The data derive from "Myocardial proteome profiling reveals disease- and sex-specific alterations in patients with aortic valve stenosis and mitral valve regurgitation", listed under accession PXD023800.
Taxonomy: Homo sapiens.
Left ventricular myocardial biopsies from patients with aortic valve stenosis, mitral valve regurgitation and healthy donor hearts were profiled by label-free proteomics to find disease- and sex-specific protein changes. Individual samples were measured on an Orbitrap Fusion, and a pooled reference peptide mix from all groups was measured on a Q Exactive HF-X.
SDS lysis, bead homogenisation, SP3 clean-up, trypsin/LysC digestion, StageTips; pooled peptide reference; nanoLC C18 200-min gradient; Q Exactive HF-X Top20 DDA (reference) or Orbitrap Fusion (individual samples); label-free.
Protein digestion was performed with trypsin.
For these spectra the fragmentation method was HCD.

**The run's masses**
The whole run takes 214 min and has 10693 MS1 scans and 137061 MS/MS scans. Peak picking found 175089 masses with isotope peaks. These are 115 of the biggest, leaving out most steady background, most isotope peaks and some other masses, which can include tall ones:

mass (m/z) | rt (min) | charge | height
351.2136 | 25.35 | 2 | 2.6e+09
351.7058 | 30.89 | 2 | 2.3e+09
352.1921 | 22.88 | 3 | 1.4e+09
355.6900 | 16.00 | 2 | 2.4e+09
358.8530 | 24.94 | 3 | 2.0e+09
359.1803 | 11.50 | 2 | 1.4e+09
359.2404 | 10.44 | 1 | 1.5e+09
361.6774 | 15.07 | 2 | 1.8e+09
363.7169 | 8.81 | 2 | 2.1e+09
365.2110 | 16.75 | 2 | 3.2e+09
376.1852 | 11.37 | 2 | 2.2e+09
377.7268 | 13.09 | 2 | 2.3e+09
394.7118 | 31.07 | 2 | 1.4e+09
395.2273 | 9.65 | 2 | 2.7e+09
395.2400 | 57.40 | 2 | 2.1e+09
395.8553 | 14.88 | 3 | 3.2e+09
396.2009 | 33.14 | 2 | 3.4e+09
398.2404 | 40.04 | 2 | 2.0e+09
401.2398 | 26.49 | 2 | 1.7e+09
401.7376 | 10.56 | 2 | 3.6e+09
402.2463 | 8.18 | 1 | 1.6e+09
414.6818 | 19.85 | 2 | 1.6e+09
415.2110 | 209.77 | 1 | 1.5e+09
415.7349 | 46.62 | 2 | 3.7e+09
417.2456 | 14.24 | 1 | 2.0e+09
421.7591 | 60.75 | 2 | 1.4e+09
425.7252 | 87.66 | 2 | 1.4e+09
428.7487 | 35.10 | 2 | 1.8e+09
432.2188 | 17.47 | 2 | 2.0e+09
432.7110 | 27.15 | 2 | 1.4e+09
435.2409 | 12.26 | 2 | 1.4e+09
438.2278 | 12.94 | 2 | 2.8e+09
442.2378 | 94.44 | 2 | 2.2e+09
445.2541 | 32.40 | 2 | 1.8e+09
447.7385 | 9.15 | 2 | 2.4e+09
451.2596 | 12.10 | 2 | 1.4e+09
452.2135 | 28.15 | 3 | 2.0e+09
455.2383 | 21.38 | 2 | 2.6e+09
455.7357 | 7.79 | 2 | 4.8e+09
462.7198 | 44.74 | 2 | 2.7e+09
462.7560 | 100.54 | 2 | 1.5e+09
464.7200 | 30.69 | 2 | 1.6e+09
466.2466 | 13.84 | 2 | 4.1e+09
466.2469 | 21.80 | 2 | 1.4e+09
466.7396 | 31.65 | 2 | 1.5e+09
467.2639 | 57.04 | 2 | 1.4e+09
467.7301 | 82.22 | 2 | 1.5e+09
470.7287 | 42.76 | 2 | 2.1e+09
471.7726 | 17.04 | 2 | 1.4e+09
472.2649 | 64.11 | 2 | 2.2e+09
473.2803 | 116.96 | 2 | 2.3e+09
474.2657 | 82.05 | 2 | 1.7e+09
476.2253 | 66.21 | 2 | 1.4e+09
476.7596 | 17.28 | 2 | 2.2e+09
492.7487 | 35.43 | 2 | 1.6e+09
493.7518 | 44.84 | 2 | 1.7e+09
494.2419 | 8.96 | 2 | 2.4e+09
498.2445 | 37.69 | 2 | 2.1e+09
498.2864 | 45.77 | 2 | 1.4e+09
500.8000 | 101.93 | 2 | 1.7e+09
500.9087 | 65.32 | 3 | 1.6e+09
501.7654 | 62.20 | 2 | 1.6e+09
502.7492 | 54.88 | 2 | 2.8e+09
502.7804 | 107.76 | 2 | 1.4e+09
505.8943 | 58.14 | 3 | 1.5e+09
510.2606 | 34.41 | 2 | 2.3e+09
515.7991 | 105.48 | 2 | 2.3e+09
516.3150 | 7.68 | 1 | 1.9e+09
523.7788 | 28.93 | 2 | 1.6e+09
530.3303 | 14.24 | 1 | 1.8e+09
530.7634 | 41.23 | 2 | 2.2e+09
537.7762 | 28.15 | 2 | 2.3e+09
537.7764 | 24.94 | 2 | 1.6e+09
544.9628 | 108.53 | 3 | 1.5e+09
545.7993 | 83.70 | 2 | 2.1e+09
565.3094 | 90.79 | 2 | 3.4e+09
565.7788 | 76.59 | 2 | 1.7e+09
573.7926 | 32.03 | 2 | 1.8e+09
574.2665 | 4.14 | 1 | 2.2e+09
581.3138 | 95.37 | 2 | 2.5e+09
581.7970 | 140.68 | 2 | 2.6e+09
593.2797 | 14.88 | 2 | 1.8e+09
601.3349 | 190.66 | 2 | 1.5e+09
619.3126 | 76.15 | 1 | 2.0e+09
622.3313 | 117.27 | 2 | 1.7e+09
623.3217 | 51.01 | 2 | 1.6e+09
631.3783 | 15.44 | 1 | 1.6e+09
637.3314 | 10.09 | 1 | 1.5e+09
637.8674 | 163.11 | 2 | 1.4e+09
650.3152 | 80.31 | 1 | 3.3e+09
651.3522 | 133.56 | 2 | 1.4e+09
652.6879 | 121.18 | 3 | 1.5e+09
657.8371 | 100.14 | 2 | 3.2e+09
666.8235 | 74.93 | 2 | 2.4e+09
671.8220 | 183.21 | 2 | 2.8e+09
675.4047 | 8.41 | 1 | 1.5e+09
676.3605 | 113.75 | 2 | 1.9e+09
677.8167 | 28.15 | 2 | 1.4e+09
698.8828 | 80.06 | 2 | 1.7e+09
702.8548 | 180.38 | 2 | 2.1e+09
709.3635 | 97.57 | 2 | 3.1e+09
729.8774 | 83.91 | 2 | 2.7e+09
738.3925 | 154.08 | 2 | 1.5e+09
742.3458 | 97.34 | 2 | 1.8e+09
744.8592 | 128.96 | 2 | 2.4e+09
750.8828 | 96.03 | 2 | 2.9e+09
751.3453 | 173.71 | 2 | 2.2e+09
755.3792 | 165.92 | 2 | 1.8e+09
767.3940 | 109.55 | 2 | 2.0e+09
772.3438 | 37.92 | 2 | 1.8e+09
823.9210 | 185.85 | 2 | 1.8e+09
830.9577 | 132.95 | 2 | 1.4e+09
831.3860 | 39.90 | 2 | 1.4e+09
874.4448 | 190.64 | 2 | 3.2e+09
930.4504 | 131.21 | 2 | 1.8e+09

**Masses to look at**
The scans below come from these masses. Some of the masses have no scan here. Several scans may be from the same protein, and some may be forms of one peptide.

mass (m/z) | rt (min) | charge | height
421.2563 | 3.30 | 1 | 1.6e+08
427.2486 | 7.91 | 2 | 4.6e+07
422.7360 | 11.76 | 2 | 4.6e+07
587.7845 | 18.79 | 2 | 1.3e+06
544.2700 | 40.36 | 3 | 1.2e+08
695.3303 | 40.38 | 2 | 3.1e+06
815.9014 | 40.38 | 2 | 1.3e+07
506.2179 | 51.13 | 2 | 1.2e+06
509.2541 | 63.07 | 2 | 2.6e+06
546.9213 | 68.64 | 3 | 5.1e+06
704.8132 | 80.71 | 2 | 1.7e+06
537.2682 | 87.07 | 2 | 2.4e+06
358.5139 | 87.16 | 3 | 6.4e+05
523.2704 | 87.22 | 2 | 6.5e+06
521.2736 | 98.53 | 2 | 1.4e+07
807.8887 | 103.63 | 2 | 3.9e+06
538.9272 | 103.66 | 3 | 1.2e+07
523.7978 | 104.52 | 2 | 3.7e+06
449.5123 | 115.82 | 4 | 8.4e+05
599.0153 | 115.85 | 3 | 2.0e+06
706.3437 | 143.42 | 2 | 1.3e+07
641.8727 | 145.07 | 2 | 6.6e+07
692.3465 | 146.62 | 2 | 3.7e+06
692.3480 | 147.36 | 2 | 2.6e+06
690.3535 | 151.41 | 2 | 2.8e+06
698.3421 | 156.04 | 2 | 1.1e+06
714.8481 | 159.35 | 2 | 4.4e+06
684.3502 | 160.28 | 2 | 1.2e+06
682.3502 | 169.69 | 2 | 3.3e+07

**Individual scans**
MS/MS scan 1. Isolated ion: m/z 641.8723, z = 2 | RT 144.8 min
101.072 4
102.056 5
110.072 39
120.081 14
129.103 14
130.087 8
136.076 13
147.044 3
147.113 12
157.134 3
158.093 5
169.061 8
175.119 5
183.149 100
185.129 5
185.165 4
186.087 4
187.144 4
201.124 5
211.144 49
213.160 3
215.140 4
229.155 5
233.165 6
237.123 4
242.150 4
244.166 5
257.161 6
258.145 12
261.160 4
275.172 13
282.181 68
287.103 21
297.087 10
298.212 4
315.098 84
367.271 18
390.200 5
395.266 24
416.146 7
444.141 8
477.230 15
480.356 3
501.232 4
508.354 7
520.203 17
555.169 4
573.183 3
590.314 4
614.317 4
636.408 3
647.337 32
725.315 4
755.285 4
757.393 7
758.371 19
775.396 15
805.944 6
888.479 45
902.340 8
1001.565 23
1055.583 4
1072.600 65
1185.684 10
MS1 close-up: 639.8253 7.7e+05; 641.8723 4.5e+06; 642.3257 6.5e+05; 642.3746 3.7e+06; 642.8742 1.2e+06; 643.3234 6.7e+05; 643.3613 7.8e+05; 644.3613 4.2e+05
Suggested sequence: PIAILQGLSDQK (confidence 0.99)
Source protein: Titin (TTN, Q8WZ42)
Peak identities:
- 101.072: Imm-Q
- 129.103: y_1-H2O
- 130.087: y_1-NH3
- 147.113: y_1
- 157.134: int. IA-CO
- 158.093: int. QG-CO
- 183.149: a_2
- 185.129: int. IA
- 186.087: int. QG
- 201.124: int. LS
- 211.144: b_2
- 242.150: int. LQ
- 257.161: y_2-H2O
- 258.145: y_2-NH3
- 275.172: y_2
- 282.181: b_3
- 298.212: int. IAI
- 367.271: a_4
- 390.200: y_3
- 395.266: b_4
- 477.230: y_4
- 480.356: a_5
- 508.354: b_5
- 590.314: y_5
- 636.408: b_6
- 647.337: y_6
- 758.371: y_7-NH3
- 775.396: y_7
- 888.479: y_8
- 1001.565: y_9
- 1055.583: y_10-NH3
- 1072.600: y_10
- 1185.684: y_11

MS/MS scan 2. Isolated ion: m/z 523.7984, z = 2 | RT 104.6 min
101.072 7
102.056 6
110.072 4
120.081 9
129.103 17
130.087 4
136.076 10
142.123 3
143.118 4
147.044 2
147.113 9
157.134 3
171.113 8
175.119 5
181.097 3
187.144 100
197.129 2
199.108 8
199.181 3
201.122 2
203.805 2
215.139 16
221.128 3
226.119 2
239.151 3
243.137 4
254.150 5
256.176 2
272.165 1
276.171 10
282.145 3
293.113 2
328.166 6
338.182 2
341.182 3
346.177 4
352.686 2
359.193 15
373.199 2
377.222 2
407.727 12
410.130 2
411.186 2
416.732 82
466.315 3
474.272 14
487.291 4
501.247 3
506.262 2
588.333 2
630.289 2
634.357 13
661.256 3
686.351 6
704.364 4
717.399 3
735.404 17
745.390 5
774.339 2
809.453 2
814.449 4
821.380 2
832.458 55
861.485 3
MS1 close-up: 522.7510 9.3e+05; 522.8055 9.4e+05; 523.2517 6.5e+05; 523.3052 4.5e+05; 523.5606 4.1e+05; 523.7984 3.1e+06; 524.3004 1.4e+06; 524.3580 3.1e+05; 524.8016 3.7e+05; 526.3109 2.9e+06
Suggested sequence: TIPTFKPDK (confidence 0.99)
Source protein: Titin (TTN, Q8WZ42)
Peak identities:
- 120.081: Imm-F
- 129.103: y_1-H2O
- 130.087: y_1-NH3
- 147.113: y_1
- 171.113: int. PT-CO
- 181.097: int. PT-H2O
- 187.144: a_2
- 197.129: b_2-H2O
- 199.108: int. PT
- 215.139: b_2
- 276.171: int. FK
- 328.166: int. PTF-H2O
- 341.182: y_3-H2O
- 346.177: int. PTF
- 359.193: y_3
- 377.222: int. TFK
- 407.727: y_7-H2O^2
- 416.732: y_7^2
- 474.272: int. PTFK
- 487.291: y_4
- 634.357: y_5
- 686.351: int. PTFKPD
- 717.399: y_6-H2O
- 735.404: y_6
- 814.449: y_7-H2O
- 832.458: y_7

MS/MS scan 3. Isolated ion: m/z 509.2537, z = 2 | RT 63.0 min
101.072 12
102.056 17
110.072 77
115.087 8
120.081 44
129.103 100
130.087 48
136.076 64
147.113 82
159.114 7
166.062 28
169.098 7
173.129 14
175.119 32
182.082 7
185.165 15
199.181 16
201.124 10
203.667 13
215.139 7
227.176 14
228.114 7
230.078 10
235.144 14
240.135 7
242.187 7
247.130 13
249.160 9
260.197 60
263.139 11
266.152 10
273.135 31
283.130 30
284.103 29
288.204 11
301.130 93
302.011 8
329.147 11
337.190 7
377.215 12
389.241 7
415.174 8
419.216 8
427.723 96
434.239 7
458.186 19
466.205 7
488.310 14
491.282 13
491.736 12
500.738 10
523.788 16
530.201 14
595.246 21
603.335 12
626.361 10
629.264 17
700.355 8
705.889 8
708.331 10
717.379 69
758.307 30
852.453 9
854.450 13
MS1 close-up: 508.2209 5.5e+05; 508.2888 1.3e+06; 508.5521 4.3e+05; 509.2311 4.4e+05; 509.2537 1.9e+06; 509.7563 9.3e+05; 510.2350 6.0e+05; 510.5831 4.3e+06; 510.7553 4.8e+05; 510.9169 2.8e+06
Suggested sequence: YHNDVELK (confidence 0.99)
Source protein: Titin (TTN, Q8WZ42)
Peak identities:
- 102.056: Imm-E
- 110.072: Imm-H
- 129.103: y_1-H2O
- 130.087: y_1-NH3
- 136.076: Imm-Y
- 147.113: y_1
- 230.078: int. ND
- 242.187: y_2-H2O
- 260.197: y_2
- 273.135: a_2
- 301.130: b_2
- 329.147: int. NDV
- 389.241: y_3
- 415.174: b_3
- 427.723: y_7^2
- 458.186: int. NDVE
- 466.205: int. HNDV
- 488.310: y_4
- 500.738: prec-NH3^2
- 530.201: b_4
- 603.335: y_5
- 629.264: b_5
- 700.355: y_6-NH3
- 717.379: y_6
- 758.307: b_6

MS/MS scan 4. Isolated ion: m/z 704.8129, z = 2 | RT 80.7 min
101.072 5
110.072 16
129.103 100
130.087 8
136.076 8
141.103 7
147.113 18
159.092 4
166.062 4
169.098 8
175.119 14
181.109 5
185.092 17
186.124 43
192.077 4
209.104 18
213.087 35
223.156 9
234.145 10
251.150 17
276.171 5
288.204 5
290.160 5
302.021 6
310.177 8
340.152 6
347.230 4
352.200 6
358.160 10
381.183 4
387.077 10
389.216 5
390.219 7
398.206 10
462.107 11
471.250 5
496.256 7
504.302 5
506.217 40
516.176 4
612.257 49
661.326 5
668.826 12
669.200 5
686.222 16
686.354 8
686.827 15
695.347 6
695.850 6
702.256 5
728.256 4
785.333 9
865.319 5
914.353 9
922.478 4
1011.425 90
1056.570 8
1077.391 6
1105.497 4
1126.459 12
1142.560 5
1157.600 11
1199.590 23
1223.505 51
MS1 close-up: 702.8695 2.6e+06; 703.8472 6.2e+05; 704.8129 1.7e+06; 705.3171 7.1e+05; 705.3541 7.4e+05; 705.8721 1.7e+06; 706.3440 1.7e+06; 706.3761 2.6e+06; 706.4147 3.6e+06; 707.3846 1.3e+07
Suggested sequence: GKPDPEC[Carbamidomethyl]EWYK (confidence 0.99)
Source protein: Titin (TTN, Q8WZ42)
Peak identities:
- 129.103: y_1-H2O
- 130.087: y_1-NH3
- 136.076: Imm-Y
- 147.113: y_1
- 159.092: Imm-W
- 169.098: b_2-NH3
- 185.092: int. PD-CO
- 186.124: b_2
- 213.087: int. PD
- 310.177: y_2
- 398.206: b_4
- 496.256: y_3
- 506.217: y_7^2
- 516.176: int. PEC[Carbamidomethyl]E
- 612.257: y_9^2
- 702.256: int. PEC[Carbamidomethyl]EW
- 728.256: int. PDPEC[Carbamidomethyl]E
- 785.333: y_5
- 865.319: int. PEC[Carbamidomethyl]EWY
- 1011.425: y_7
- 1126.459: y_8
- 1223.505: y_9

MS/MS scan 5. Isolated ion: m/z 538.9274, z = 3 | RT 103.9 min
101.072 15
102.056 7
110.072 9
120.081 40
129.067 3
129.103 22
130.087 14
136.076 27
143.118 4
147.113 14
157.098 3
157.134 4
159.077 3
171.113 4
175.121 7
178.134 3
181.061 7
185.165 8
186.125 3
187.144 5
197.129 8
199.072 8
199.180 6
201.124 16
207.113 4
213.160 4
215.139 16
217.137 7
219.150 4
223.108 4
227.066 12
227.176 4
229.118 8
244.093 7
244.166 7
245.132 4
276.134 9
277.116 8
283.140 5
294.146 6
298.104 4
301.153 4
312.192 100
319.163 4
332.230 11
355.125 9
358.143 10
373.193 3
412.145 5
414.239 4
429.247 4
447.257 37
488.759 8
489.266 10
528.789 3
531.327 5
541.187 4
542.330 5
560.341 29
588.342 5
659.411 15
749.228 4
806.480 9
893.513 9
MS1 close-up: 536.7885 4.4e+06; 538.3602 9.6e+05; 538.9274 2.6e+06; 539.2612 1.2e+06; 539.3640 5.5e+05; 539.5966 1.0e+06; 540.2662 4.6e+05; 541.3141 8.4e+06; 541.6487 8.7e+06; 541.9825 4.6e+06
Suggested sequence: EDQGEYSFVIDGKK (confidence 0.99)
Source protein: Titin (TTN, Q8WZ42)
Peak identities:
- 101.072: Imm-Q
- 102.056: a_1
- 120.081: Imm-F
- 129.103: y_1-H2O
- 130.087: y_1-NH3
- 136.076: Imm-Y
- 147.113: y_1
- 227.066: b_2-H2O
- 301.153: int. DGK
- 332.230: y_3
- 355.125: b_3-H2O
- 412.145: b_4-H2O
- 414.239: int. IDGK
- 429.247: y_4-H2O
- 447.257: y_4
- 528.789: y_9^2
- 541.187: b_5-H2O
- 542.330: y_5-H2O
- 560.341: y_5
- 659.411: y_6
- 806.480: y_7
- 893.513: y_8

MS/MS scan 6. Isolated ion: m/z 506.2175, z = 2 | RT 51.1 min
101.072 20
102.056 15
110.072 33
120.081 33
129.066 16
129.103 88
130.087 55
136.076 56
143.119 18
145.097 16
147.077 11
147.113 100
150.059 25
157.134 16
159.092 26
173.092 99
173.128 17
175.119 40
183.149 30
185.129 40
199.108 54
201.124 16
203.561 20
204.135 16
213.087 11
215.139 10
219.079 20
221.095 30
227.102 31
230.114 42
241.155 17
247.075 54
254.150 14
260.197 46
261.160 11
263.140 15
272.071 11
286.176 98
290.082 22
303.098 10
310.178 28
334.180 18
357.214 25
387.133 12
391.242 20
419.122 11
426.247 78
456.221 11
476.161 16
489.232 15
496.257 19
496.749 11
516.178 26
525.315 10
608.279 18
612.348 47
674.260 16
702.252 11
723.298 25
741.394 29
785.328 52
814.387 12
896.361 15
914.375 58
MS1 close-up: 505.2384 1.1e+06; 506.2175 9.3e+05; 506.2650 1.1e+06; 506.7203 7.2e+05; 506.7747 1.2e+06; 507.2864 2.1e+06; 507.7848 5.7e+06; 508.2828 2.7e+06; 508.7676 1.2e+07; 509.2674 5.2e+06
Against scan 4, the neutral mass is about 397.19 Da lighter. Shared peaks include that scan's y_1, y_2, y_3 and y_5.
Suggested sequence: PEC[Carbamidomethyl]EWYK (confidence 0.99)
Source protein: Titin (TTN, Q8WZ42)
Peak identities:
- 102.056: Imm-E
- 129.103: y_1-H2O
- 130.087: y_1-NH3
- 136.076: Imm-Y
- 147.113: y_1
- 159.092: Imm-W
- 199.108: a_2
- 227.102: b_2
- 310.178: y_2
- 387.133: b_3
- 419.122: int. EC[Carbamidomethyl]E
- 476.161: int. C[Carbamidomethyl]EW
- 496.257: y_3
- 516.178: b_4
- 608.279: y_4-NH3
- 674.260: a_5
- 702.252: b_5
- 785.328: y_5
- 896.361: y_6-H2O
- 914.375: y_6

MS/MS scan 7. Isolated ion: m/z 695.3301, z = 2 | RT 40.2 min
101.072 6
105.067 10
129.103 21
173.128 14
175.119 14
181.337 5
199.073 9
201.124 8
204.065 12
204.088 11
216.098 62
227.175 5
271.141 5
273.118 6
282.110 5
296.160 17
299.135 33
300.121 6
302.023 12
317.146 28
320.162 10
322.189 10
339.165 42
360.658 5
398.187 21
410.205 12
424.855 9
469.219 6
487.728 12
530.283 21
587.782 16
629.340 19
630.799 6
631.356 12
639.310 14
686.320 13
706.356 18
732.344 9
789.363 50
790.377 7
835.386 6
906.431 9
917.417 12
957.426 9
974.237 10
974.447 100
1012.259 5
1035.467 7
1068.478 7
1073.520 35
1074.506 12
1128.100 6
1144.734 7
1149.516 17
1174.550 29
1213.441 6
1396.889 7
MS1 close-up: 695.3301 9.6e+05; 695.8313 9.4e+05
Suggested sequence: SQTVGQGSDAHFR (confidence 0.99)
Source protein: Titin (TTN, Q8WZ42)
Peak identities:
- 101.072: Imm-Q
- 173.128: int. TV-CO
- 175.119: y_1
- 199.073: b_2-NH3
- 201.124: int. TV
- 216.098: b_2
- 273.118: int. QGS
- 299.135: b_3-H2O
- 300.121: b_3-NH3
- 317.146: b_3
- 322.189: y_2
- 487.728: y_9^2
- 530.283: y_4
- 587.782: y_11^2
- 686.320: prec-H2O^2
- 732.344: y_6
- 789.363: y_7
- 917.417: y_8
- 957.426: y_9-NH3
- 974.447: y_9
- 1068.478: b_11
- 1073.520: y_10
- 1174.550: y_11

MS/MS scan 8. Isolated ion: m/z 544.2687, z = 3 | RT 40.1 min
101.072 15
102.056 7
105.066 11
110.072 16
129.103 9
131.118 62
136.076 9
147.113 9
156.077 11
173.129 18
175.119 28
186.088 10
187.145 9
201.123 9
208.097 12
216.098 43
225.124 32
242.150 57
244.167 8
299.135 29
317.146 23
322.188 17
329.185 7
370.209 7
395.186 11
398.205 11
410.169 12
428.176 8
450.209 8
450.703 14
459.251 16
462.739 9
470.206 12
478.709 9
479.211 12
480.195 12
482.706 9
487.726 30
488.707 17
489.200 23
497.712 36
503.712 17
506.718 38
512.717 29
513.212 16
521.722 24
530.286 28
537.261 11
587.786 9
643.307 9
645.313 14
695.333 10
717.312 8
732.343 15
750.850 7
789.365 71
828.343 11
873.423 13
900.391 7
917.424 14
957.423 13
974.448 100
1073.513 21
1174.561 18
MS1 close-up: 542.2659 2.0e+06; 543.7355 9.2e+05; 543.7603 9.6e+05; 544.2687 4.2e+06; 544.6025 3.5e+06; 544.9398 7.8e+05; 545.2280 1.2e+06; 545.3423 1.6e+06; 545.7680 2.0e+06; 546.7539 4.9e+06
Compared with scan 7, this peptide measures about 241.14 Da heavier. The two peak together, so the shorter may have broken off the longer in the ion source. Recurring here: that scan's y_6, y_7, y_8, y_9, y_9^2, y_10, y_11 and y_11^2.
Suggested sequence: IQSQTVGQGSDAHFR (confidence 0.99)
Source protein: Titin (TTN, Q8WZ42)
Peak identities:
- 101.072: Imm-Q
- 110.072: Imm-H
- 173.129: int. TV-CO
- 175.119: y_1
- 186.088: int. GQ
- 201.123: int. TV
- 216.098: int. QS
- 225.124: b_2-NH3
- 242.150: b_2
- 299.135: int. SQT-H2O
- 317.146: int. SQT
- 322.188: y_2
- 329.185: b_3
- 395.186: y_7^2
- 450.209: y_8-H2O^2
- 450.703: y_8-NH3^2
- 459.251: y_3
- 479.211: y_9-NH3^2
- 487.726: y_9^2
- 530.286: y_4
- 537.261: y_10^2
- 587.786: y_11^2
- 643.307: y_12-NH3^2
- 645.313: y_5
- 695.333: y_13^2
- 732.343: y_6
- 750.850: y_14-NH3^2
- 789.365: y_7
- 900.391: y_8-NH3
- 917.424: y_8
- 957.423: y_9-NH3
- 974.448: y_9
- 1073.513: y_10
- 1174.561: y_11

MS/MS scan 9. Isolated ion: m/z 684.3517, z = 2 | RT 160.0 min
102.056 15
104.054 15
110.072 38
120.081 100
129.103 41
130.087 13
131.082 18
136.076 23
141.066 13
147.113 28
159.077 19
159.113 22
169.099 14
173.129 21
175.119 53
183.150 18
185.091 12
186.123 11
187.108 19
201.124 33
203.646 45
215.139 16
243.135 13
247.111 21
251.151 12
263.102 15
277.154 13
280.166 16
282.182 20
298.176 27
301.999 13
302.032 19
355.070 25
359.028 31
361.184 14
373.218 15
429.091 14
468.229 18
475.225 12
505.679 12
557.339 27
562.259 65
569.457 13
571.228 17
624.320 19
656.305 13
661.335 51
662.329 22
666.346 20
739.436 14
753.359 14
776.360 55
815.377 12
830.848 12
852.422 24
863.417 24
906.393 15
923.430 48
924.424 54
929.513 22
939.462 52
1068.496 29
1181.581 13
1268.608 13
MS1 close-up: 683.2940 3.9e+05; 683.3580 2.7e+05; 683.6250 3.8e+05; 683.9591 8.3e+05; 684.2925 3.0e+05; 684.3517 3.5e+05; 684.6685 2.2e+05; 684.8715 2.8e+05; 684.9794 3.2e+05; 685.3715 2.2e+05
Suggested sequence: VSLESVEGVW[Trp->Kynurenin]MK (confidence 0.85)
Source protein: Titin (TTN, Q8WZ42)
Peak identities:
- 102.056: Imm-E
- 104.054: Imm-M
- 129.103: y_1-H2O
- 130.087: y_1-NH3
- 147.113: y_1
- 159.113: a_2
- 169.099: b_2-H2O
- 187.108: b_2
- 282.182: b_3-H2O
- 468.229: y_3
- 624.320: y_5
- 753.359: y_6
- 852.422: y_7
- 939.462: y_8
- 1068.496: y_9
- 1181.581: y_10
- 1268.608: y_11

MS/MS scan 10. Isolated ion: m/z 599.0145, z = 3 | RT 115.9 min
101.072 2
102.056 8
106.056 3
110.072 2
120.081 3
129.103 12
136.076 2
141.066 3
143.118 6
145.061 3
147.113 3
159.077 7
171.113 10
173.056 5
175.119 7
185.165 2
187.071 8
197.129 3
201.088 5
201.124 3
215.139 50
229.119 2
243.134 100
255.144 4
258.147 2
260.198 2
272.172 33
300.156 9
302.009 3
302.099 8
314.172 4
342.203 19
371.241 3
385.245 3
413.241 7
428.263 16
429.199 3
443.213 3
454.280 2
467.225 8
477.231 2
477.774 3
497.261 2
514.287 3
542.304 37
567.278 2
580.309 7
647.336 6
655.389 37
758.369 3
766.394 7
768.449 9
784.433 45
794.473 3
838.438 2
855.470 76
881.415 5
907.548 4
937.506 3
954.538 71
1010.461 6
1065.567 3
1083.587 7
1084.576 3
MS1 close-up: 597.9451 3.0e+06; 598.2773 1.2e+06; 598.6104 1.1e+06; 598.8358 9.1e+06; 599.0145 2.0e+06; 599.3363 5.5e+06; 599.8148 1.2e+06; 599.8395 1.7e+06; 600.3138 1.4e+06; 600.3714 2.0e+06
Against scan 1, the neutral mass is about 512.29 Da heavier. The peaks in common include scan 1's y_1, y_4 and y_6. Shifted by that mass: scan 1's b_3 to 794.473 (b_7 here), b_4 to 907.548 (b_8 here).
Suggested sequence: MKPRPIAILQGLSDQK (confidence 0.90)
Source protein: Titin (TTN, Q8WZ42)
Peak identities:
- 101.072: Imm-Q
- 129.103: y_1-H2O
- 147.113: y_1
- 258.147: y_2-NH3
- 454.280: b_8^2
- 477.231: y_4
- 647.336: y_6
- 758.369: y_7-NH3
- 768.449: y_14^2
- 794.473: b_7
- 907.548: b_8
Likely also present: LEVAELNGVPR, charge 2, m/z 598.84; its peaks: y_1 175.119, b_2 243.134, y_2 272.172, b_3 342.203, y_3 371.241, b_4 413.241, y_4 428.263, y_5 542.304, y_6 655.389, y_7 784.433, y_8 855.470, y_9 954.538, y_10 1083.587

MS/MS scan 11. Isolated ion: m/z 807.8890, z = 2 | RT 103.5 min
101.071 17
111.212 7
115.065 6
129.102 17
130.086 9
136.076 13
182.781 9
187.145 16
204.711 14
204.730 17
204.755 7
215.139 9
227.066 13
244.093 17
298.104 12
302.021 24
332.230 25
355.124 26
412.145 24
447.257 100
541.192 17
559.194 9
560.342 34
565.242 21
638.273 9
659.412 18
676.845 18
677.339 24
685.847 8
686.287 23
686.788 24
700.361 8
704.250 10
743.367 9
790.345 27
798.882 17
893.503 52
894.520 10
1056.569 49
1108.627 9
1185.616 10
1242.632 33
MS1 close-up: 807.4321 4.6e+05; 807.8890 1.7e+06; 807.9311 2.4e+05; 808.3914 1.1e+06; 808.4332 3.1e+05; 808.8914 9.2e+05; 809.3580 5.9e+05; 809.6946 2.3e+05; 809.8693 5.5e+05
Same neutral mass as scan 5, in a different charge state and at about the same time. Recurring here: that scan's y_3, y_4, y_5, y_6 and y_8.
Suggested sequence: EDQGEYSFVIDGKK (confidence 0.99)
Source protein: Titin (TTN, Q8WZ42)
Peak identities:
- 101.071: Imm-Q
- 129.102: y_1-H2O
- 130.086: y_1-NH3
- 136.076: Imm-Y
- 227.066: b_2-H2O
- 244.093: int. DQ
- 332.230: y_3
- 355.124: b_3-H2O
- 412.145: b_4-H2O
- 447.257: y_4
- 541.192: b_5-H2O
- 559.194: b_5
- 560.342: y_5
- 659.412: y_6
- 676.845: y_12-H2O^2
- 677.339: y_12-NH3^2
- 685.847: y_12^2
- 704.250: b_6-H2O
- 743.367: y_13^2
- 798.882: prec-H2O^2
- 893.503: y_8
- 1056.569: y_9
- 1185.616: y_10
- 1242.632: y_11

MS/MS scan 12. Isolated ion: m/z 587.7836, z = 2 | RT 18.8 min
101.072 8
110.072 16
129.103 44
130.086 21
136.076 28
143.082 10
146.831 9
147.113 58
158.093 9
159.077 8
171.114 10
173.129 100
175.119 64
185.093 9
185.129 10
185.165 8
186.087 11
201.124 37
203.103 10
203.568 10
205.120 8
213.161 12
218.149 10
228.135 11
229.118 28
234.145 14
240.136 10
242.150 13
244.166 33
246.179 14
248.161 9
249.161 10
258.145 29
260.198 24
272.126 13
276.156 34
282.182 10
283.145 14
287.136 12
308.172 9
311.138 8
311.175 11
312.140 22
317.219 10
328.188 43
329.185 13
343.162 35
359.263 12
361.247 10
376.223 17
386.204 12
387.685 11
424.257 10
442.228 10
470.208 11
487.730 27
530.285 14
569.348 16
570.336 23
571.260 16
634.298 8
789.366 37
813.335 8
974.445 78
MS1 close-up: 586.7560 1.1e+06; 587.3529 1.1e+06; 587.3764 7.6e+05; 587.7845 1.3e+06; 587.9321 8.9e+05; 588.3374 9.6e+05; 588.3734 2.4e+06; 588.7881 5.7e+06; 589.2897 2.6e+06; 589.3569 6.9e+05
Against scan 7, this peptide measures about 215.09 Da lighter. Recurring here: scan 7's y_1, y_4, y_7, y_9 and y_9^2.
Suggested sequence: TVGQGSDAHFR (confidence 0.98)
Source protein: Titin (TTN, Q8WZ42)
Peak identities:
- 101.072: Imm-Q
- 110.072: Imm-H
- 158.093: y_1-NH3
- 173.129: a_2
- 175.119: y_1
- 201.124: b_2
- 240.136: b_3-H2O
- 258.145: b_3
- 386.204: b_4
- 487.730: y_9^2
- 530.285: y_4
- 789.366: y_7
- 974.445: y_9

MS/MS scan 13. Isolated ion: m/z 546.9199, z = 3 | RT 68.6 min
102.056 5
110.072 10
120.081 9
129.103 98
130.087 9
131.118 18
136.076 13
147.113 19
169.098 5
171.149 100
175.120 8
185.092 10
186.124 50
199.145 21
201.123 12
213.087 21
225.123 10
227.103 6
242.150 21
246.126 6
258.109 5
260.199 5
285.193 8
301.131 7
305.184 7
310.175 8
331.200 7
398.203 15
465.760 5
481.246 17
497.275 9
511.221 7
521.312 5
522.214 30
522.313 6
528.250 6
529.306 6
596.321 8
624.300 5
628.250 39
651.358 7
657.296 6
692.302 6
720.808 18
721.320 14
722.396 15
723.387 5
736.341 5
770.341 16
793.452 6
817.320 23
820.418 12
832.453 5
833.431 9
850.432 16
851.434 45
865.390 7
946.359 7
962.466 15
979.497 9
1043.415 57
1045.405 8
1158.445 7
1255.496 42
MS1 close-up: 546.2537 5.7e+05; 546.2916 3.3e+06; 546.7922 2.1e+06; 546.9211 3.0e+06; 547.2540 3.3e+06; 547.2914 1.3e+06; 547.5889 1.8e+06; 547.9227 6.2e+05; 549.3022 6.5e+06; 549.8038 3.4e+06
Suggested sequence: VVGKPDPEC[Carbamidomethyl]EW[Dioxidation]YK (confidence 0.90)
Source protein: Titin (TTN, Q8WZ42)
Peak identities:
- 102.056: Imm-E
- 129.103: y_1-H2O
- 130.087: y_1-NH3
- 136.076: Imm-Y
- 147.113: y_1
- 171.149: a_2
- 185.092: int. PD-CO
- 186.124: int. GK
- 199.145: b_2
- 213.087: int. PD
- 227.103: int. PE
- 285.193: int. VGK
- 310.175: y_2
- 398.203: int. GKPD
- 511.221: y_3-NH3
- 522.214: y_7^2
- 528.250: y_3
- 628.250: y_9^2
- 657.296: y_4
- 692.302: y_10^2
- 720.808: y_11^2
- 770.341: y_12^2
- 817.320: y_5
- 946.359: y_6
- 1043.415: y_7
- 1158.445: y_8
- 1255.496: y_9

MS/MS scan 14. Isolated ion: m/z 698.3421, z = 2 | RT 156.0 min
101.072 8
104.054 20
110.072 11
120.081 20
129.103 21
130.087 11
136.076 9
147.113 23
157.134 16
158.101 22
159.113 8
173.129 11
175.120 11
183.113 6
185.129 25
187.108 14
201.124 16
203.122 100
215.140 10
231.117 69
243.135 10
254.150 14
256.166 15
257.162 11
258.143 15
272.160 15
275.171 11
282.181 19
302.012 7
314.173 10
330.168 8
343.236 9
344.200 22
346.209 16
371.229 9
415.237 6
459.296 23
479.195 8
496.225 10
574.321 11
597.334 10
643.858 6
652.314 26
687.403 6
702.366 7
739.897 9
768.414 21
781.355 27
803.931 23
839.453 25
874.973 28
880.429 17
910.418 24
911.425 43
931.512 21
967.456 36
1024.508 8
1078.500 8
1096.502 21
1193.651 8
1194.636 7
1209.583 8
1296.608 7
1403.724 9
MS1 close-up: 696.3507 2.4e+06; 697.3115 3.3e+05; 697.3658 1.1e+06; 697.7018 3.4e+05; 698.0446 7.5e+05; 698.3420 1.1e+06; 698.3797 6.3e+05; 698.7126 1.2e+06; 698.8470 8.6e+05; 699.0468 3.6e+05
Against scan 9, this peptide measures about 27.98 Da heavier. Recurring here: scan 9's b_2 and y_1. Moved by the same mass: that scan's y_5 to 652.314, y_6 to 781.355, y_8 to 967.456, y_10 to 1209.583, y_11 to 1296.608.
Suggested sequence: VSLESVEGVW[Dioxidation]MK (confidence 0.85); or VSLESVEGVWM[Dioxidation]K (confidence 0.05)
Source protein: Titin (TTN, Q8WZ42)
Peak identities for the leading candidate:
- 104.054: Imm-M
- 129.103: y_1-H2O
- 130.087: y_1-NH3
- 147.113: y_1
- 159.113: a_2
- 187.108: b_2
- 282.181: b_3-H2O
- 330.168: int. SLE
- 479.195: y_3-NH3
- 496.225: y_3
- 652.314: y_5
- 781.355: y_6
- 880.429: y_7
- 967.456: y_8
- 1096.502: y_9
- 1209.583: y_10
- 1296.608: y_11

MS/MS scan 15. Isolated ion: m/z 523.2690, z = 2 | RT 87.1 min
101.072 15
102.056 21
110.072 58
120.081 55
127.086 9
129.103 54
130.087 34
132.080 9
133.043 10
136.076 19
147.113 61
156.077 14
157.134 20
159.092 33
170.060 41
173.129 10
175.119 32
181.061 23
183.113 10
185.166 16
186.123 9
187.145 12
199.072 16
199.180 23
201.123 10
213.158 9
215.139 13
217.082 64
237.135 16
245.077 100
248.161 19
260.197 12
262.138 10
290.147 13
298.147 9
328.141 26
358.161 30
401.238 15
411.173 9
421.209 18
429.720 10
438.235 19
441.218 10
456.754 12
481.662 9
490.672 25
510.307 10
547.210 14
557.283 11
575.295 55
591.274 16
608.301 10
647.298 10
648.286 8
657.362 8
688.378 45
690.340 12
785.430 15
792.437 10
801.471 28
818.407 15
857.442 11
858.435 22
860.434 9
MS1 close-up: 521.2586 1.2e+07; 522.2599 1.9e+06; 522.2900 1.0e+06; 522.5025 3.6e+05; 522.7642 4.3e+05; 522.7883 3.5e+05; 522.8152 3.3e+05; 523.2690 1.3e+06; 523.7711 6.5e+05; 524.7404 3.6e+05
Suggested sequence: DELLHW[Trp->Kynurenin]TK (confidence 0.90)
Source protein: Titin (TTN, Q8WZ42)
Peak identities:
- 102.056: Imm-E
- 110.072: Imm-H
- 129.103: y_1-H2O
- 130.087: y_1-NH3
- 147.113: y_1
- 159.092: Imm-W
- 217.082: a_2
- 245.077: b_2
- 248.161: y_2
- 328.141: int. HW[Trp->Kynurenin]
- 358.161: b_3
- 401.238: y_6^2
- 421.209: y_3-NH3
- 438.235: y_3
- 456.754: y_7-H2O^2
- 557.283: y_4-H2O
- 575.295: y_4
- 608.301: b_5
- 688.378: y_5
- 801.471: y_6

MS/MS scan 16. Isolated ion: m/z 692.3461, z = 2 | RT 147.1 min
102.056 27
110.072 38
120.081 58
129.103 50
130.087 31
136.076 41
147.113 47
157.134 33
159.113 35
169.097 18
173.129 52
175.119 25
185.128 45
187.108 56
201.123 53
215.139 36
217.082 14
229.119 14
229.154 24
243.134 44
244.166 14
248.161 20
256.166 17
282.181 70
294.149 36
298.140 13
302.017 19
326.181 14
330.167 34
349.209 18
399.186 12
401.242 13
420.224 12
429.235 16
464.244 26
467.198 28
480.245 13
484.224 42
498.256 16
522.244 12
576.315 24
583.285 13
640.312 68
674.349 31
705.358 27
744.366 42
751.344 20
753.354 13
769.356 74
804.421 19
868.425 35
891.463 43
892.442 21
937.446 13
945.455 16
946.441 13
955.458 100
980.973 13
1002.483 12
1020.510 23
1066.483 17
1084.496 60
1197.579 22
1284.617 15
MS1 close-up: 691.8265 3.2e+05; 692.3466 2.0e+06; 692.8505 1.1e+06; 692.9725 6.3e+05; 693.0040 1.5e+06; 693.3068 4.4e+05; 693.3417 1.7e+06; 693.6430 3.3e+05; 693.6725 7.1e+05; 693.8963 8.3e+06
Relative to scan 9, the neutral mass is about 15.99 Da heavier. Shared peaks include that scan's b_2 and y_1. Shifted by that mass: that scan's y_3 to 484.224, y_5 to 640.312, y_6 to 769.356, y_7 to 868.425, y_8 to 955.458.
Suggested sequence: VSLESVEGVW[Trp->Kynurenin]M[Oxidation]K (confidence 0.90)
Source protein: Titin (TTN, Q8WZ42)
Peak identities:
- 102.056: Imm-E
- 129.103: y_1-H2O
- 130.087: y_1-NH3
- 147.113: y_1
- 159.113: a_2
- 169.097: b_2-H2O
- 173.129: int. SL-CO
- 187.108: b_2
- 201.123: int. SL
- 215.139: int. LE-CO
- 217.082: int. ES
- 229.119: int. VE
- 243.134: int. LE
- 282.181: b_3-H2O
- 294.149: y_2
- 330.167: int. SLE
- 401.242: a_4
- 420.224: y_3-CH4SO
- 429.235: b_4
- 467.198: y_3-NH3
- 484.224: y_3
- 498.256: b_5-H2O
- 576.315: y_5-CH4SO
- 640.312: y_5
- 705.358: y_6-CH4SO
- 751.344: y_6-H2O
- 769.356: y_6
- 804.421: y_7-CH4SO
- 868.425: y_7
- 891.463: y_8-CH4SO
- 937.446: y_8-H2O
- 955.458: y_8
- 1066.483: y_9-H2O
- 1084.496: y_9
- 1197.579: y_10
- 1284.617: y_11

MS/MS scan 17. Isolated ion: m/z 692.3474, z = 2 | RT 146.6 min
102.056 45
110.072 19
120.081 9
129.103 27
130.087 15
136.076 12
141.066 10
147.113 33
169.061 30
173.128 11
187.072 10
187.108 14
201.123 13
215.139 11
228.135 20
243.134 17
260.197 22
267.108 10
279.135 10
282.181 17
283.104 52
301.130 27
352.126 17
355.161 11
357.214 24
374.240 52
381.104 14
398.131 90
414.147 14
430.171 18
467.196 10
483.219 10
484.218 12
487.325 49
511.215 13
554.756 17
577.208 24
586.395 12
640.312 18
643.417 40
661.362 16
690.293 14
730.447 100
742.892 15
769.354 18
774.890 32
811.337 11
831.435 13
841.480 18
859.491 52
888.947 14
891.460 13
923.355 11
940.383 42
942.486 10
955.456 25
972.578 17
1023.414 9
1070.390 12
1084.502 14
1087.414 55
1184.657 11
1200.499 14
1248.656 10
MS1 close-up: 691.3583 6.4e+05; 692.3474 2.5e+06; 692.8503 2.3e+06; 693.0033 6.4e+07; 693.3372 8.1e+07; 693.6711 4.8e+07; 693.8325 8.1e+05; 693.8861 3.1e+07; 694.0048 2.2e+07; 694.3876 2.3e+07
Suggested sequence: VSLESVEGVW[Trp->Kynurenin]M[Oxidation]K (confidence 0.40)
Source protein: Titin (TTN, Q8WZ42), if the peptide is right
Peak identities:
- 102.056: Imm-E
- 129.103: y_1-H2O
- 130.087: y_1-NH3
- 147.113: y_1
- 187.108: b_2
- 282.181: b_3-H2O
- 467.196: y_3-NH3
- 484.218: y_3
- 640.312: y_5
- 769.354: y_6
- 891.460: y_8-CH4SO
- 955.456: y_8
- 1084.502: y_9

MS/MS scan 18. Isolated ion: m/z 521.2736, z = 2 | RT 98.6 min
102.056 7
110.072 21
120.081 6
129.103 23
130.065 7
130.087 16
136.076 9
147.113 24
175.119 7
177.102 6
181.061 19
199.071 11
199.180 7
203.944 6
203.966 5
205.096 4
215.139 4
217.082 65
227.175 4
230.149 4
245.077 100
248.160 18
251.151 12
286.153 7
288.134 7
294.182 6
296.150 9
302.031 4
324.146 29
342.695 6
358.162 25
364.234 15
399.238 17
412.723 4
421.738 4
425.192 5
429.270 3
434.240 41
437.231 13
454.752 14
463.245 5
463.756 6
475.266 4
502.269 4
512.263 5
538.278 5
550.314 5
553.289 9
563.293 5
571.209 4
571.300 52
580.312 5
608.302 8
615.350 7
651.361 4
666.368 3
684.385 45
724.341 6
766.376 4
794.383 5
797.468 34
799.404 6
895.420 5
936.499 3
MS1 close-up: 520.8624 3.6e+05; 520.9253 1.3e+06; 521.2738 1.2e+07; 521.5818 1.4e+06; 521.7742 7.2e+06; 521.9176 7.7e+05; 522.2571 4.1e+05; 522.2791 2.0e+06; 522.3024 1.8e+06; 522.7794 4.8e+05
Against scan 15, this peptide measures about 3.99 Da lighter. The peaks in common include that scan's b_2, b_3, b_5, y_1 and y_2. Moved by the same mass, divided by the ion's charge: that scan's y_3 to 434.240, y_4 to 571.300, y_5 to 684.385, y_6 to 797.468, y_6^2 to 399.238.
Suggested sequence: DELLHWTK (confidence 0.99)
Source protein: Titin (TTN, Q8WZ42)
Peak identities:
- 102.056: Imm-E
- 110.072: Imm-H
- 129.103: y_1-H2O
- 130.087: y_1-NH3
- 147.113: y_1
- 199.180: int. LL-CO
- 217.082: a_2
- 227.175: int. LL
- 230.149: y_2-H2O
- 245.077: b_2
- 248.160: y_2
- 251.151: int. LH
- 286.153: y_4^2
- 288.134: int. WT
- 296.150: int. HW-CO
- 324.146: int. HW
- 342.695: y_5^2
- 358.162: b_3
- 364.234: int. LLH
- 399.238: y_6^2
- 425.192: int. HWT
- 434.240: y_3
- 437.231: int. LHW
- 454.752: y_7-H2O^2
- 463.756: y_7^2
- 512.263: prec-H2O^2
- 538.278: int. LHWT
- 550.314: int. LLHW
- 553.289: y_4-H2O
- 571.300: y_4
- 580.312: a_5
- 608.302: b_5
- 666.368: y_5-H2O
- 684.385: y_5
- 794.383: b_6
- 797.468: y_6
- 895.420: b_7

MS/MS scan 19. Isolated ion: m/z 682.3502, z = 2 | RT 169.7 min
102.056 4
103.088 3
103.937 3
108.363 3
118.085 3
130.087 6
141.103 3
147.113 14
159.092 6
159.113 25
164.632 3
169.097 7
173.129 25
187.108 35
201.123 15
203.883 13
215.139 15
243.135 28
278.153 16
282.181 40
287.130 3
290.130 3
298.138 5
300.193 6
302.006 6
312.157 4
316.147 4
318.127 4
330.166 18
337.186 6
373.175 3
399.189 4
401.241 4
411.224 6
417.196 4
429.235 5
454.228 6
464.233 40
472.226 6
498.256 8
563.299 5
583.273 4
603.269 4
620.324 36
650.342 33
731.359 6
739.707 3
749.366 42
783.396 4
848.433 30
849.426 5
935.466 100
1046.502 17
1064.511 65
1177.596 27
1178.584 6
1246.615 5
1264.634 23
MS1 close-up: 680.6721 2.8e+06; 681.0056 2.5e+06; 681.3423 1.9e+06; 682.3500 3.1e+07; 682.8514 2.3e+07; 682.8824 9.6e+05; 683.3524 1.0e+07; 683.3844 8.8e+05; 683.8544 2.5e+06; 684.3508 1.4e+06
Relative to scan 9, the neutral mass is about 4.00 Da lighter. Recurring here: that scan's b_2 and y_1. Moved by the same mass: scan 9's y_3 to 464.233, y_5 to 620.324, y_6 to 749.366, y_7 to 848.433, y_8 to 935.466.
Suggested sequence: VSLESVEGVWMK (confidence 0.99)
Source protein: Titin (TTN, Q8WZ42)
Peak identities:
- 102.056: Imm-E
- 130.087: y_1-NH3
- 147.113: y_1
- 159.092: Imm-W
- 159.113: a_2
- 169.097: b_2-H2O
- 173.129: int. SL-CO
- 187.108: b_2
- 201.123: int. SL
- 215.139: int. LE-CO
- 243.135: int. LE
- 278.153: y_2
- 282.181: b_3-H2O
- 290.130: int. WM-CO
- 300.193: b_3
- 312.157: int. SLE-H2O
- 318.127: int. WM
- 330.166: int. SLE
- 373.175: int. SVEG
- 401.241: a_4
- 411.224: b_4-H2O
- 417.196: int. VWM
- 429.235: b_4
- 464.233: y_3
- 498.256: b_5-H2O
- 563.299: y_4
- 620.324: y_5
- 731.359: y_6-H2O
- 749.366: y_6
- 783.396: b_8-H2O
- 848.433: y_7
- 935.466: y_8
- 1046.502: y_9-H2O
- 1064.511: y_9
- 1177.596: y_10
- 1246.615: y_11-H2O
- 1264.634: y_11

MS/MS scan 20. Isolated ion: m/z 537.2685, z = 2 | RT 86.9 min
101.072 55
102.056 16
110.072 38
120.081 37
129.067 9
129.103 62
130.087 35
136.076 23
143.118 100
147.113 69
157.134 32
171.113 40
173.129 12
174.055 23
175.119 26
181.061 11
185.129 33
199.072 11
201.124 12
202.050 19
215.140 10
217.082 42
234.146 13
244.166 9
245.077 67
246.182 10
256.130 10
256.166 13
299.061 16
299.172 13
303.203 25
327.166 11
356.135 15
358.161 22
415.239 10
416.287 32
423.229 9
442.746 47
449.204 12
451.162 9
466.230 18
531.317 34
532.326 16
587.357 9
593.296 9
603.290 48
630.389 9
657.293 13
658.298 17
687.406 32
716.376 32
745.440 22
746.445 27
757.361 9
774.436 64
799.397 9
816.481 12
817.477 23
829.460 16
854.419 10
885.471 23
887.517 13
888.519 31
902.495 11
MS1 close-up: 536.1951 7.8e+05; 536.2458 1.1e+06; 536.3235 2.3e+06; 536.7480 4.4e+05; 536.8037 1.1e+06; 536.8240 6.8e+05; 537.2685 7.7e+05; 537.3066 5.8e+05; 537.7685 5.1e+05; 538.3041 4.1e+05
Against scan 18, the neutral mass is about 31.99 Da heavier. Shared peaks include that scan's b_2, b_3 and y_1. Shifted by that mass: scan 18's y_3 to 466.230, y_4 to 603.290, y_5 to 716.376, y_6 to 829.460.
Suggested sequence: DELLHW[Dioxidation]TK (confidence 0.90)
Source protein: Titin (TTN, Q8WZ42)
Peak identities:
- 102.056: Imm-E
- 110.072: Imm-H
- 129.103: y_1-H2O
- 130.087: y_1-NH3
- 147.113: y_1
- 217.082: a_2
- 245.077: b_2
- 358.161: b_3
- 449.204: y_3-NH3
- 466.230: y_3
- 603.290: y_4
- 716.376: y_5
- 829.460: y_6

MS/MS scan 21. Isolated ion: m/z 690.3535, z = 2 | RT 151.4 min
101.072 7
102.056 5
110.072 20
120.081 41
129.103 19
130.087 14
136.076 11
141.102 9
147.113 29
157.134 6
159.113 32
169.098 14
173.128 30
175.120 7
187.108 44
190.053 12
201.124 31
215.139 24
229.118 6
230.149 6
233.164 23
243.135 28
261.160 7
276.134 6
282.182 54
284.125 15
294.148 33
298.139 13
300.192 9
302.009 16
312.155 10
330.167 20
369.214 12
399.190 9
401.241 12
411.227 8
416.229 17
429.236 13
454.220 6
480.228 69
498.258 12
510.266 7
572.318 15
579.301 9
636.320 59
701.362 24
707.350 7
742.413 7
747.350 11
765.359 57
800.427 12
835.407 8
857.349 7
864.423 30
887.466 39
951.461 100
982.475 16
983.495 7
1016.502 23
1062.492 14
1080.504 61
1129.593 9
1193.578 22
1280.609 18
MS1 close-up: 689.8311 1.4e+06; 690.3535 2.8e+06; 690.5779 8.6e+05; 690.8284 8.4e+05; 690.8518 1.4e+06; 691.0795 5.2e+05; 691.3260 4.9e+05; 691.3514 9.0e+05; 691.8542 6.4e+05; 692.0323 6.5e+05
Against scan 16, this peptide measures about 3.99 Da lighter. The peaks in common include that scan's b_2, b_4, y_1 and y_2. Moved by the same mass: scan 16's y_3 to 480.228, y_5 to 636.320, y_6 to 765.359, y_7 to 864.423, y_8 to 951.461.
Suggested sequence: VSLESVEGVWM[Oxidation]K (confidence 0.90)
Source protein: Titin (TTN, Q8WZ42)
Peak identities:
- 102.056: Imm-E
- 129.103: y_1-H2O
- 130.087: y_1-NH3
- 147.113: y_1
- 159.113: a_2
- 169.098: b_2-H2O
- 173.128: int. SL-CO
- 187.108: b_2
- 201.124: int. SL
- 215.139: int. LE-CO
- 229.118: int. VE
- 230.149: y_2-CH4SO
- 243.135: int. LE
- 282.182: b_3-H2O
- 294.148: y_2
- 300.192: b_3
- 312.155: int. SLE-H2O
- 330.167: int. SLE
- 401.241: a_4
- 411.227: b_4-H2O
- 416.229: y_3-CH4SO
- 429.236: b_4
- 480.228: y_3
- 498.258: b_5-H2O
- 572.318: y_5-CH4SO
- 579.301: y_4
- 636.320: y_5
- 701.362: y_6-CH4SO
- 747.350: y_6-H2O
- 765.359: y_6
- 800.427: y_7-CH4SO
- 864.423: y_7
- 887.466: y_8-CH4SO
- 951.461: y_8
- 1016.502: y_9-CH4SO
- 1062.492: y_9-H2O
- 1080.504: y_9
- 1129.593: y_10-CH4SO
- 1193.578: y_10
- 1280.609: y_11

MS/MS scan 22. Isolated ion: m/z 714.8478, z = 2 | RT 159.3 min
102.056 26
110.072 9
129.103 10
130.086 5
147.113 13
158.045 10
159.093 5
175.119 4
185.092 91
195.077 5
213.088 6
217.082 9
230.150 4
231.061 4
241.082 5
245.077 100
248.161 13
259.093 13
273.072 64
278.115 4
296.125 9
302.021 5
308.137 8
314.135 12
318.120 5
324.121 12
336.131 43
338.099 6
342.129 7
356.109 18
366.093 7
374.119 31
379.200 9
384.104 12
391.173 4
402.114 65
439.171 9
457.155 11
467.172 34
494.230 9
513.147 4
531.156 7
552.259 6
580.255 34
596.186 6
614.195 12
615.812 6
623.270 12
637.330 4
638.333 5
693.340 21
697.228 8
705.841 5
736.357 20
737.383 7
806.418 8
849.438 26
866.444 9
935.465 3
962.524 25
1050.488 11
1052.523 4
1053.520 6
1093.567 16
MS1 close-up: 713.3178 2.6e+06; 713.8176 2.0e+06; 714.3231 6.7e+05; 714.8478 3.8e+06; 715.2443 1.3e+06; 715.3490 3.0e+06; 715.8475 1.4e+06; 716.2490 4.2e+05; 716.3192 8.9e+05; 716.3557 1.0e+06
Suggested sequence: [Gln->pyro-Glu]-QSHMLLIEDMTK (confidence 0.99)
Source protein: Titin (TTN, Q8WZ42)
Peak identities:
- 102.056: Imm-E
- 110.072: Imm-H
- 129.103: y_1-H2O
- 130.086: y_1-NH3
- 147.113: y_1
- 230.150: y_2-H2O
- 248.161: y_2
- 308.137: a_3
- 318.120: b_3-H2O
- 336.131: b_3
- 379.200: y_3
- 467.172: b_4
- 494.230: y_4
- 552.259: a_5
- 580.255: b_5
- 615.812: y_10^2
- 623.270: y_5
- 693.340: b_6
- 705.841: prec-H2O^2
- 736.357: y_6
- 806.418: b_7
- 849.438: y_7
- 935.465: b_8
- 962.524: y_8
- 1050.488: b_9
- 1093.567: y_9

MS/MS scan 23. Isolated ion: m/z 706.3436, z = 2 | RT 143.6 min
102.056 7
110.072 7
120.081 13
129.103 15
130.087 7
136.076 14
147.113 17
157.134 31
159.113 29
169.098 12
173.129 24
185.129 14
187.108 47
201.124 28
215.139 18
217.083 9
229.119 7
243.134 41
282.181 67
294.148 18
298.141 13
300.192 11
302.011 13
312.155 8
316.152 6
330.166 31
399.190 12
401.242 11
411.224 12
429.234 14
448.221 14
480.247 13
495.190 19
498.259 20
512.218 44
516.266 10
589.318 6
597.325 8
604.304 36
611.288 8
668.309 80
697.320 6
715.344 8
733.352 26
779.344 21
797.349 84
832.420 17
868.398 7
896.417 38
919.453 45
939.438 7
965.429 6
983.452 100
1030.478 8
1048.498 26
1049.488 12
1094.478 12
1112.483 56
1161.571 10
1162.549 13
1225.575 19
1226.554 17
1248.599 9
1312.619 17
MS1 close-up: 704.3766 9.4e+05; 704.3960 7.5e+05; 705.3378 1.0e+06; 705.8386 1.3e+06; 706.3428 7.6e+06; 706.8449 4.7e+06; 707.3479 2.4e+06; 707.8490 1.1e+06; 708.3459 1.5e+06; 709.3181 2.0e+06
Relative to scan 14, the neutral mass is about 16.00 Da heavier. Recurring here: that scan's b_2 and y_1. Shifted by that mass: that scan's y_3 to 512.218, y_5 to 668.309, y_6 to 797.349, y_7 to 896.417, y_8 to 983.452.
Suggested sequence: VSLESVEGVW[Dioxidation]M[Oxidation]K (confidence 0.90)
Source protein: Titin (TTN, Q8WZ42)
Peak identities:
- 102.056: Imm-E
- 129.103: y_1-H2O
- 130.087: y_1-NH3
- 147.113: y_1
- 159.113: a_2
- 169.098: b_2-H2O
- 173.129: int. SL-CO
- 187.108: b_2
- 201.124: int. SL
- 215.139: int. LE-CO
- 217.083: int. ES
- 229.119: int. VE
- 243.134: int. LE
- 282.181: b_3-H2O
- 294.148: y_2
- 298.141: int. ESV-H2O
- 300.192: b_3
- 312.155: int. SLE-H2O
- 316.152: int. ESV
- 330.166: int. SLE
- 401.242: a_4
- 411.224: b_4-H2O
- 429.234: b_4
- 448.221: y_3-CH4SO
- 495.190: y_3-NH3
- 498.259: b_5-H2O
- 512.218: y_3
- 516.266: b_5
- 597.325: b_6-H2O
- 611.288: y_4
- 668.309: y_5
- 733.352: y_6-CH4SO
- 779.344: y_6-H2O
- 797.349: y_6
- 832.420: y_7-CH4SO
- 896.417: y_7
- 919.453: y_8-CH4SO
- 983.452: y_8
- 1048.498: y_9-CH4SO
- 1094.478: y_9-H2O
- 1112.483: y_9
- 1225.575: y_10
- 1312.619: y_11

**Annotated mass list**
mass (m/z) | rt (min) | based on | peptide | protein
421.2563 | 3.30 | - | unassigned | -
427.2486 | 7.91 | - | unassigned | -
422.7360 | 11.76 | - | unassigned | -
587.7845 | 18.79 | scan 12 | TVGQGSDAHFR | TTN
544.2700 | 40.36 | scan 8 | IQSQTVGQGSDAHFR | TTN
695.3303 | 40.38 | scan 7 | SQTVGQGSDAHFR | TTN
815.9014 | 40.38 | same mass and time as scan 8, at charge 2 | IQSQTVGQGSDAHFR | TTN
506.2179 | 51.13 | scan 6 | PEC[Carbamidomethyl]EWYK | TTN
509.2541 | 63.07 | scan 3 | YHNDVELK | TTN
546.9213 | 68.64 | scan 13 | VVGKPDPEC[Carbamidomethyl]EW[Dioxidation]YK | TTN
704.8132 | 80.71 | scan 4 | GKPDPEC[Carbamidomethyl]EWYK | TTN
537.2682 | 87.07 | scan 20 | DELLHW[Dioxidation]TK | TTN
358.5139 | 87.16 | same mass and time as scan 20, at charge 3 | DELLHW[Dioxidation]TK | TTN
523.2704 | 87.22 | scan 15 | DELLHW[Trp->Kynurenin]TK | TTN
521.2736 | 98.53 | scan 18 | DELLHWTK | TTN
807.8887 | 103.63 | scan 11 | EDQGEYSFVIDGKK | TTN
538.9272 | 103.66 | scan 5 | EDQGEYSFVIDGKK | TTN
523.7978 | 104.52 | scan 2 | TIPTFKPDK | TTN
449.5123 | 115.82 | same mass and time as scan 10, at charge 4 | MKPRPIAILQGLSDQK | TTN
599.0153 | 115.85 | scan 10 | MKPRPIAILQGLSDQK | TTN
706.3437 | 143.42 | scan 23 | VSLESVEGVW[Dioxidation]M[Oxidation]K | TTN
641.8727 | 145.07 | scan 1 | PIAILQGLSDQK | TTN
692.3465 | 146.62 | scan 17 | VSLESVEGVW[Trp->Kynurenin]M[Oxidation]K (only a guess) | TTN, if the peptide is right
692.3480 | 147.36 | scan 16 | VSLESVEGVW[Trp->Kynurenin]M[Oxidation]K | TTN
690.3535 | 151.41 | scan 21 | VSLESVEGVWM[Oxidation]K | TTN
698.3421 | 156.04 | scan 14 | VSLESVEGVW[Dioxidation]MK (site uncertain) | TTN
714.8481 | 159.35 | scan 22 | [Gln->pyro-Glu]-QSHMLLIEDMTK | TTN
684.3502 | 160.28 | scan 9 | VSLESVEGVW[Trp->Kynurenin]MK | TTN
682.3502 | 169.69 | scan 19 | VSLESVEGVWMK | TTN

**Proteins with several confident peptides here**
- Scans 1, 2, 3, 4, 5, 6, 7, 8, 9, 10, 11, 12, 13, 14, 15, 16, 18, 19, 20, 21, 22 and 23: 14 peptides of Titin (TTN, Q8WZ42). These scans cover residues 2036-2043, 2060-2068, 2084-2098, 2101-2113, 2300-2307, 2331-2344, 2351-2366, 2379-2390 and 2408-2419 of its 34350 residues. Scan 17 may belong here too.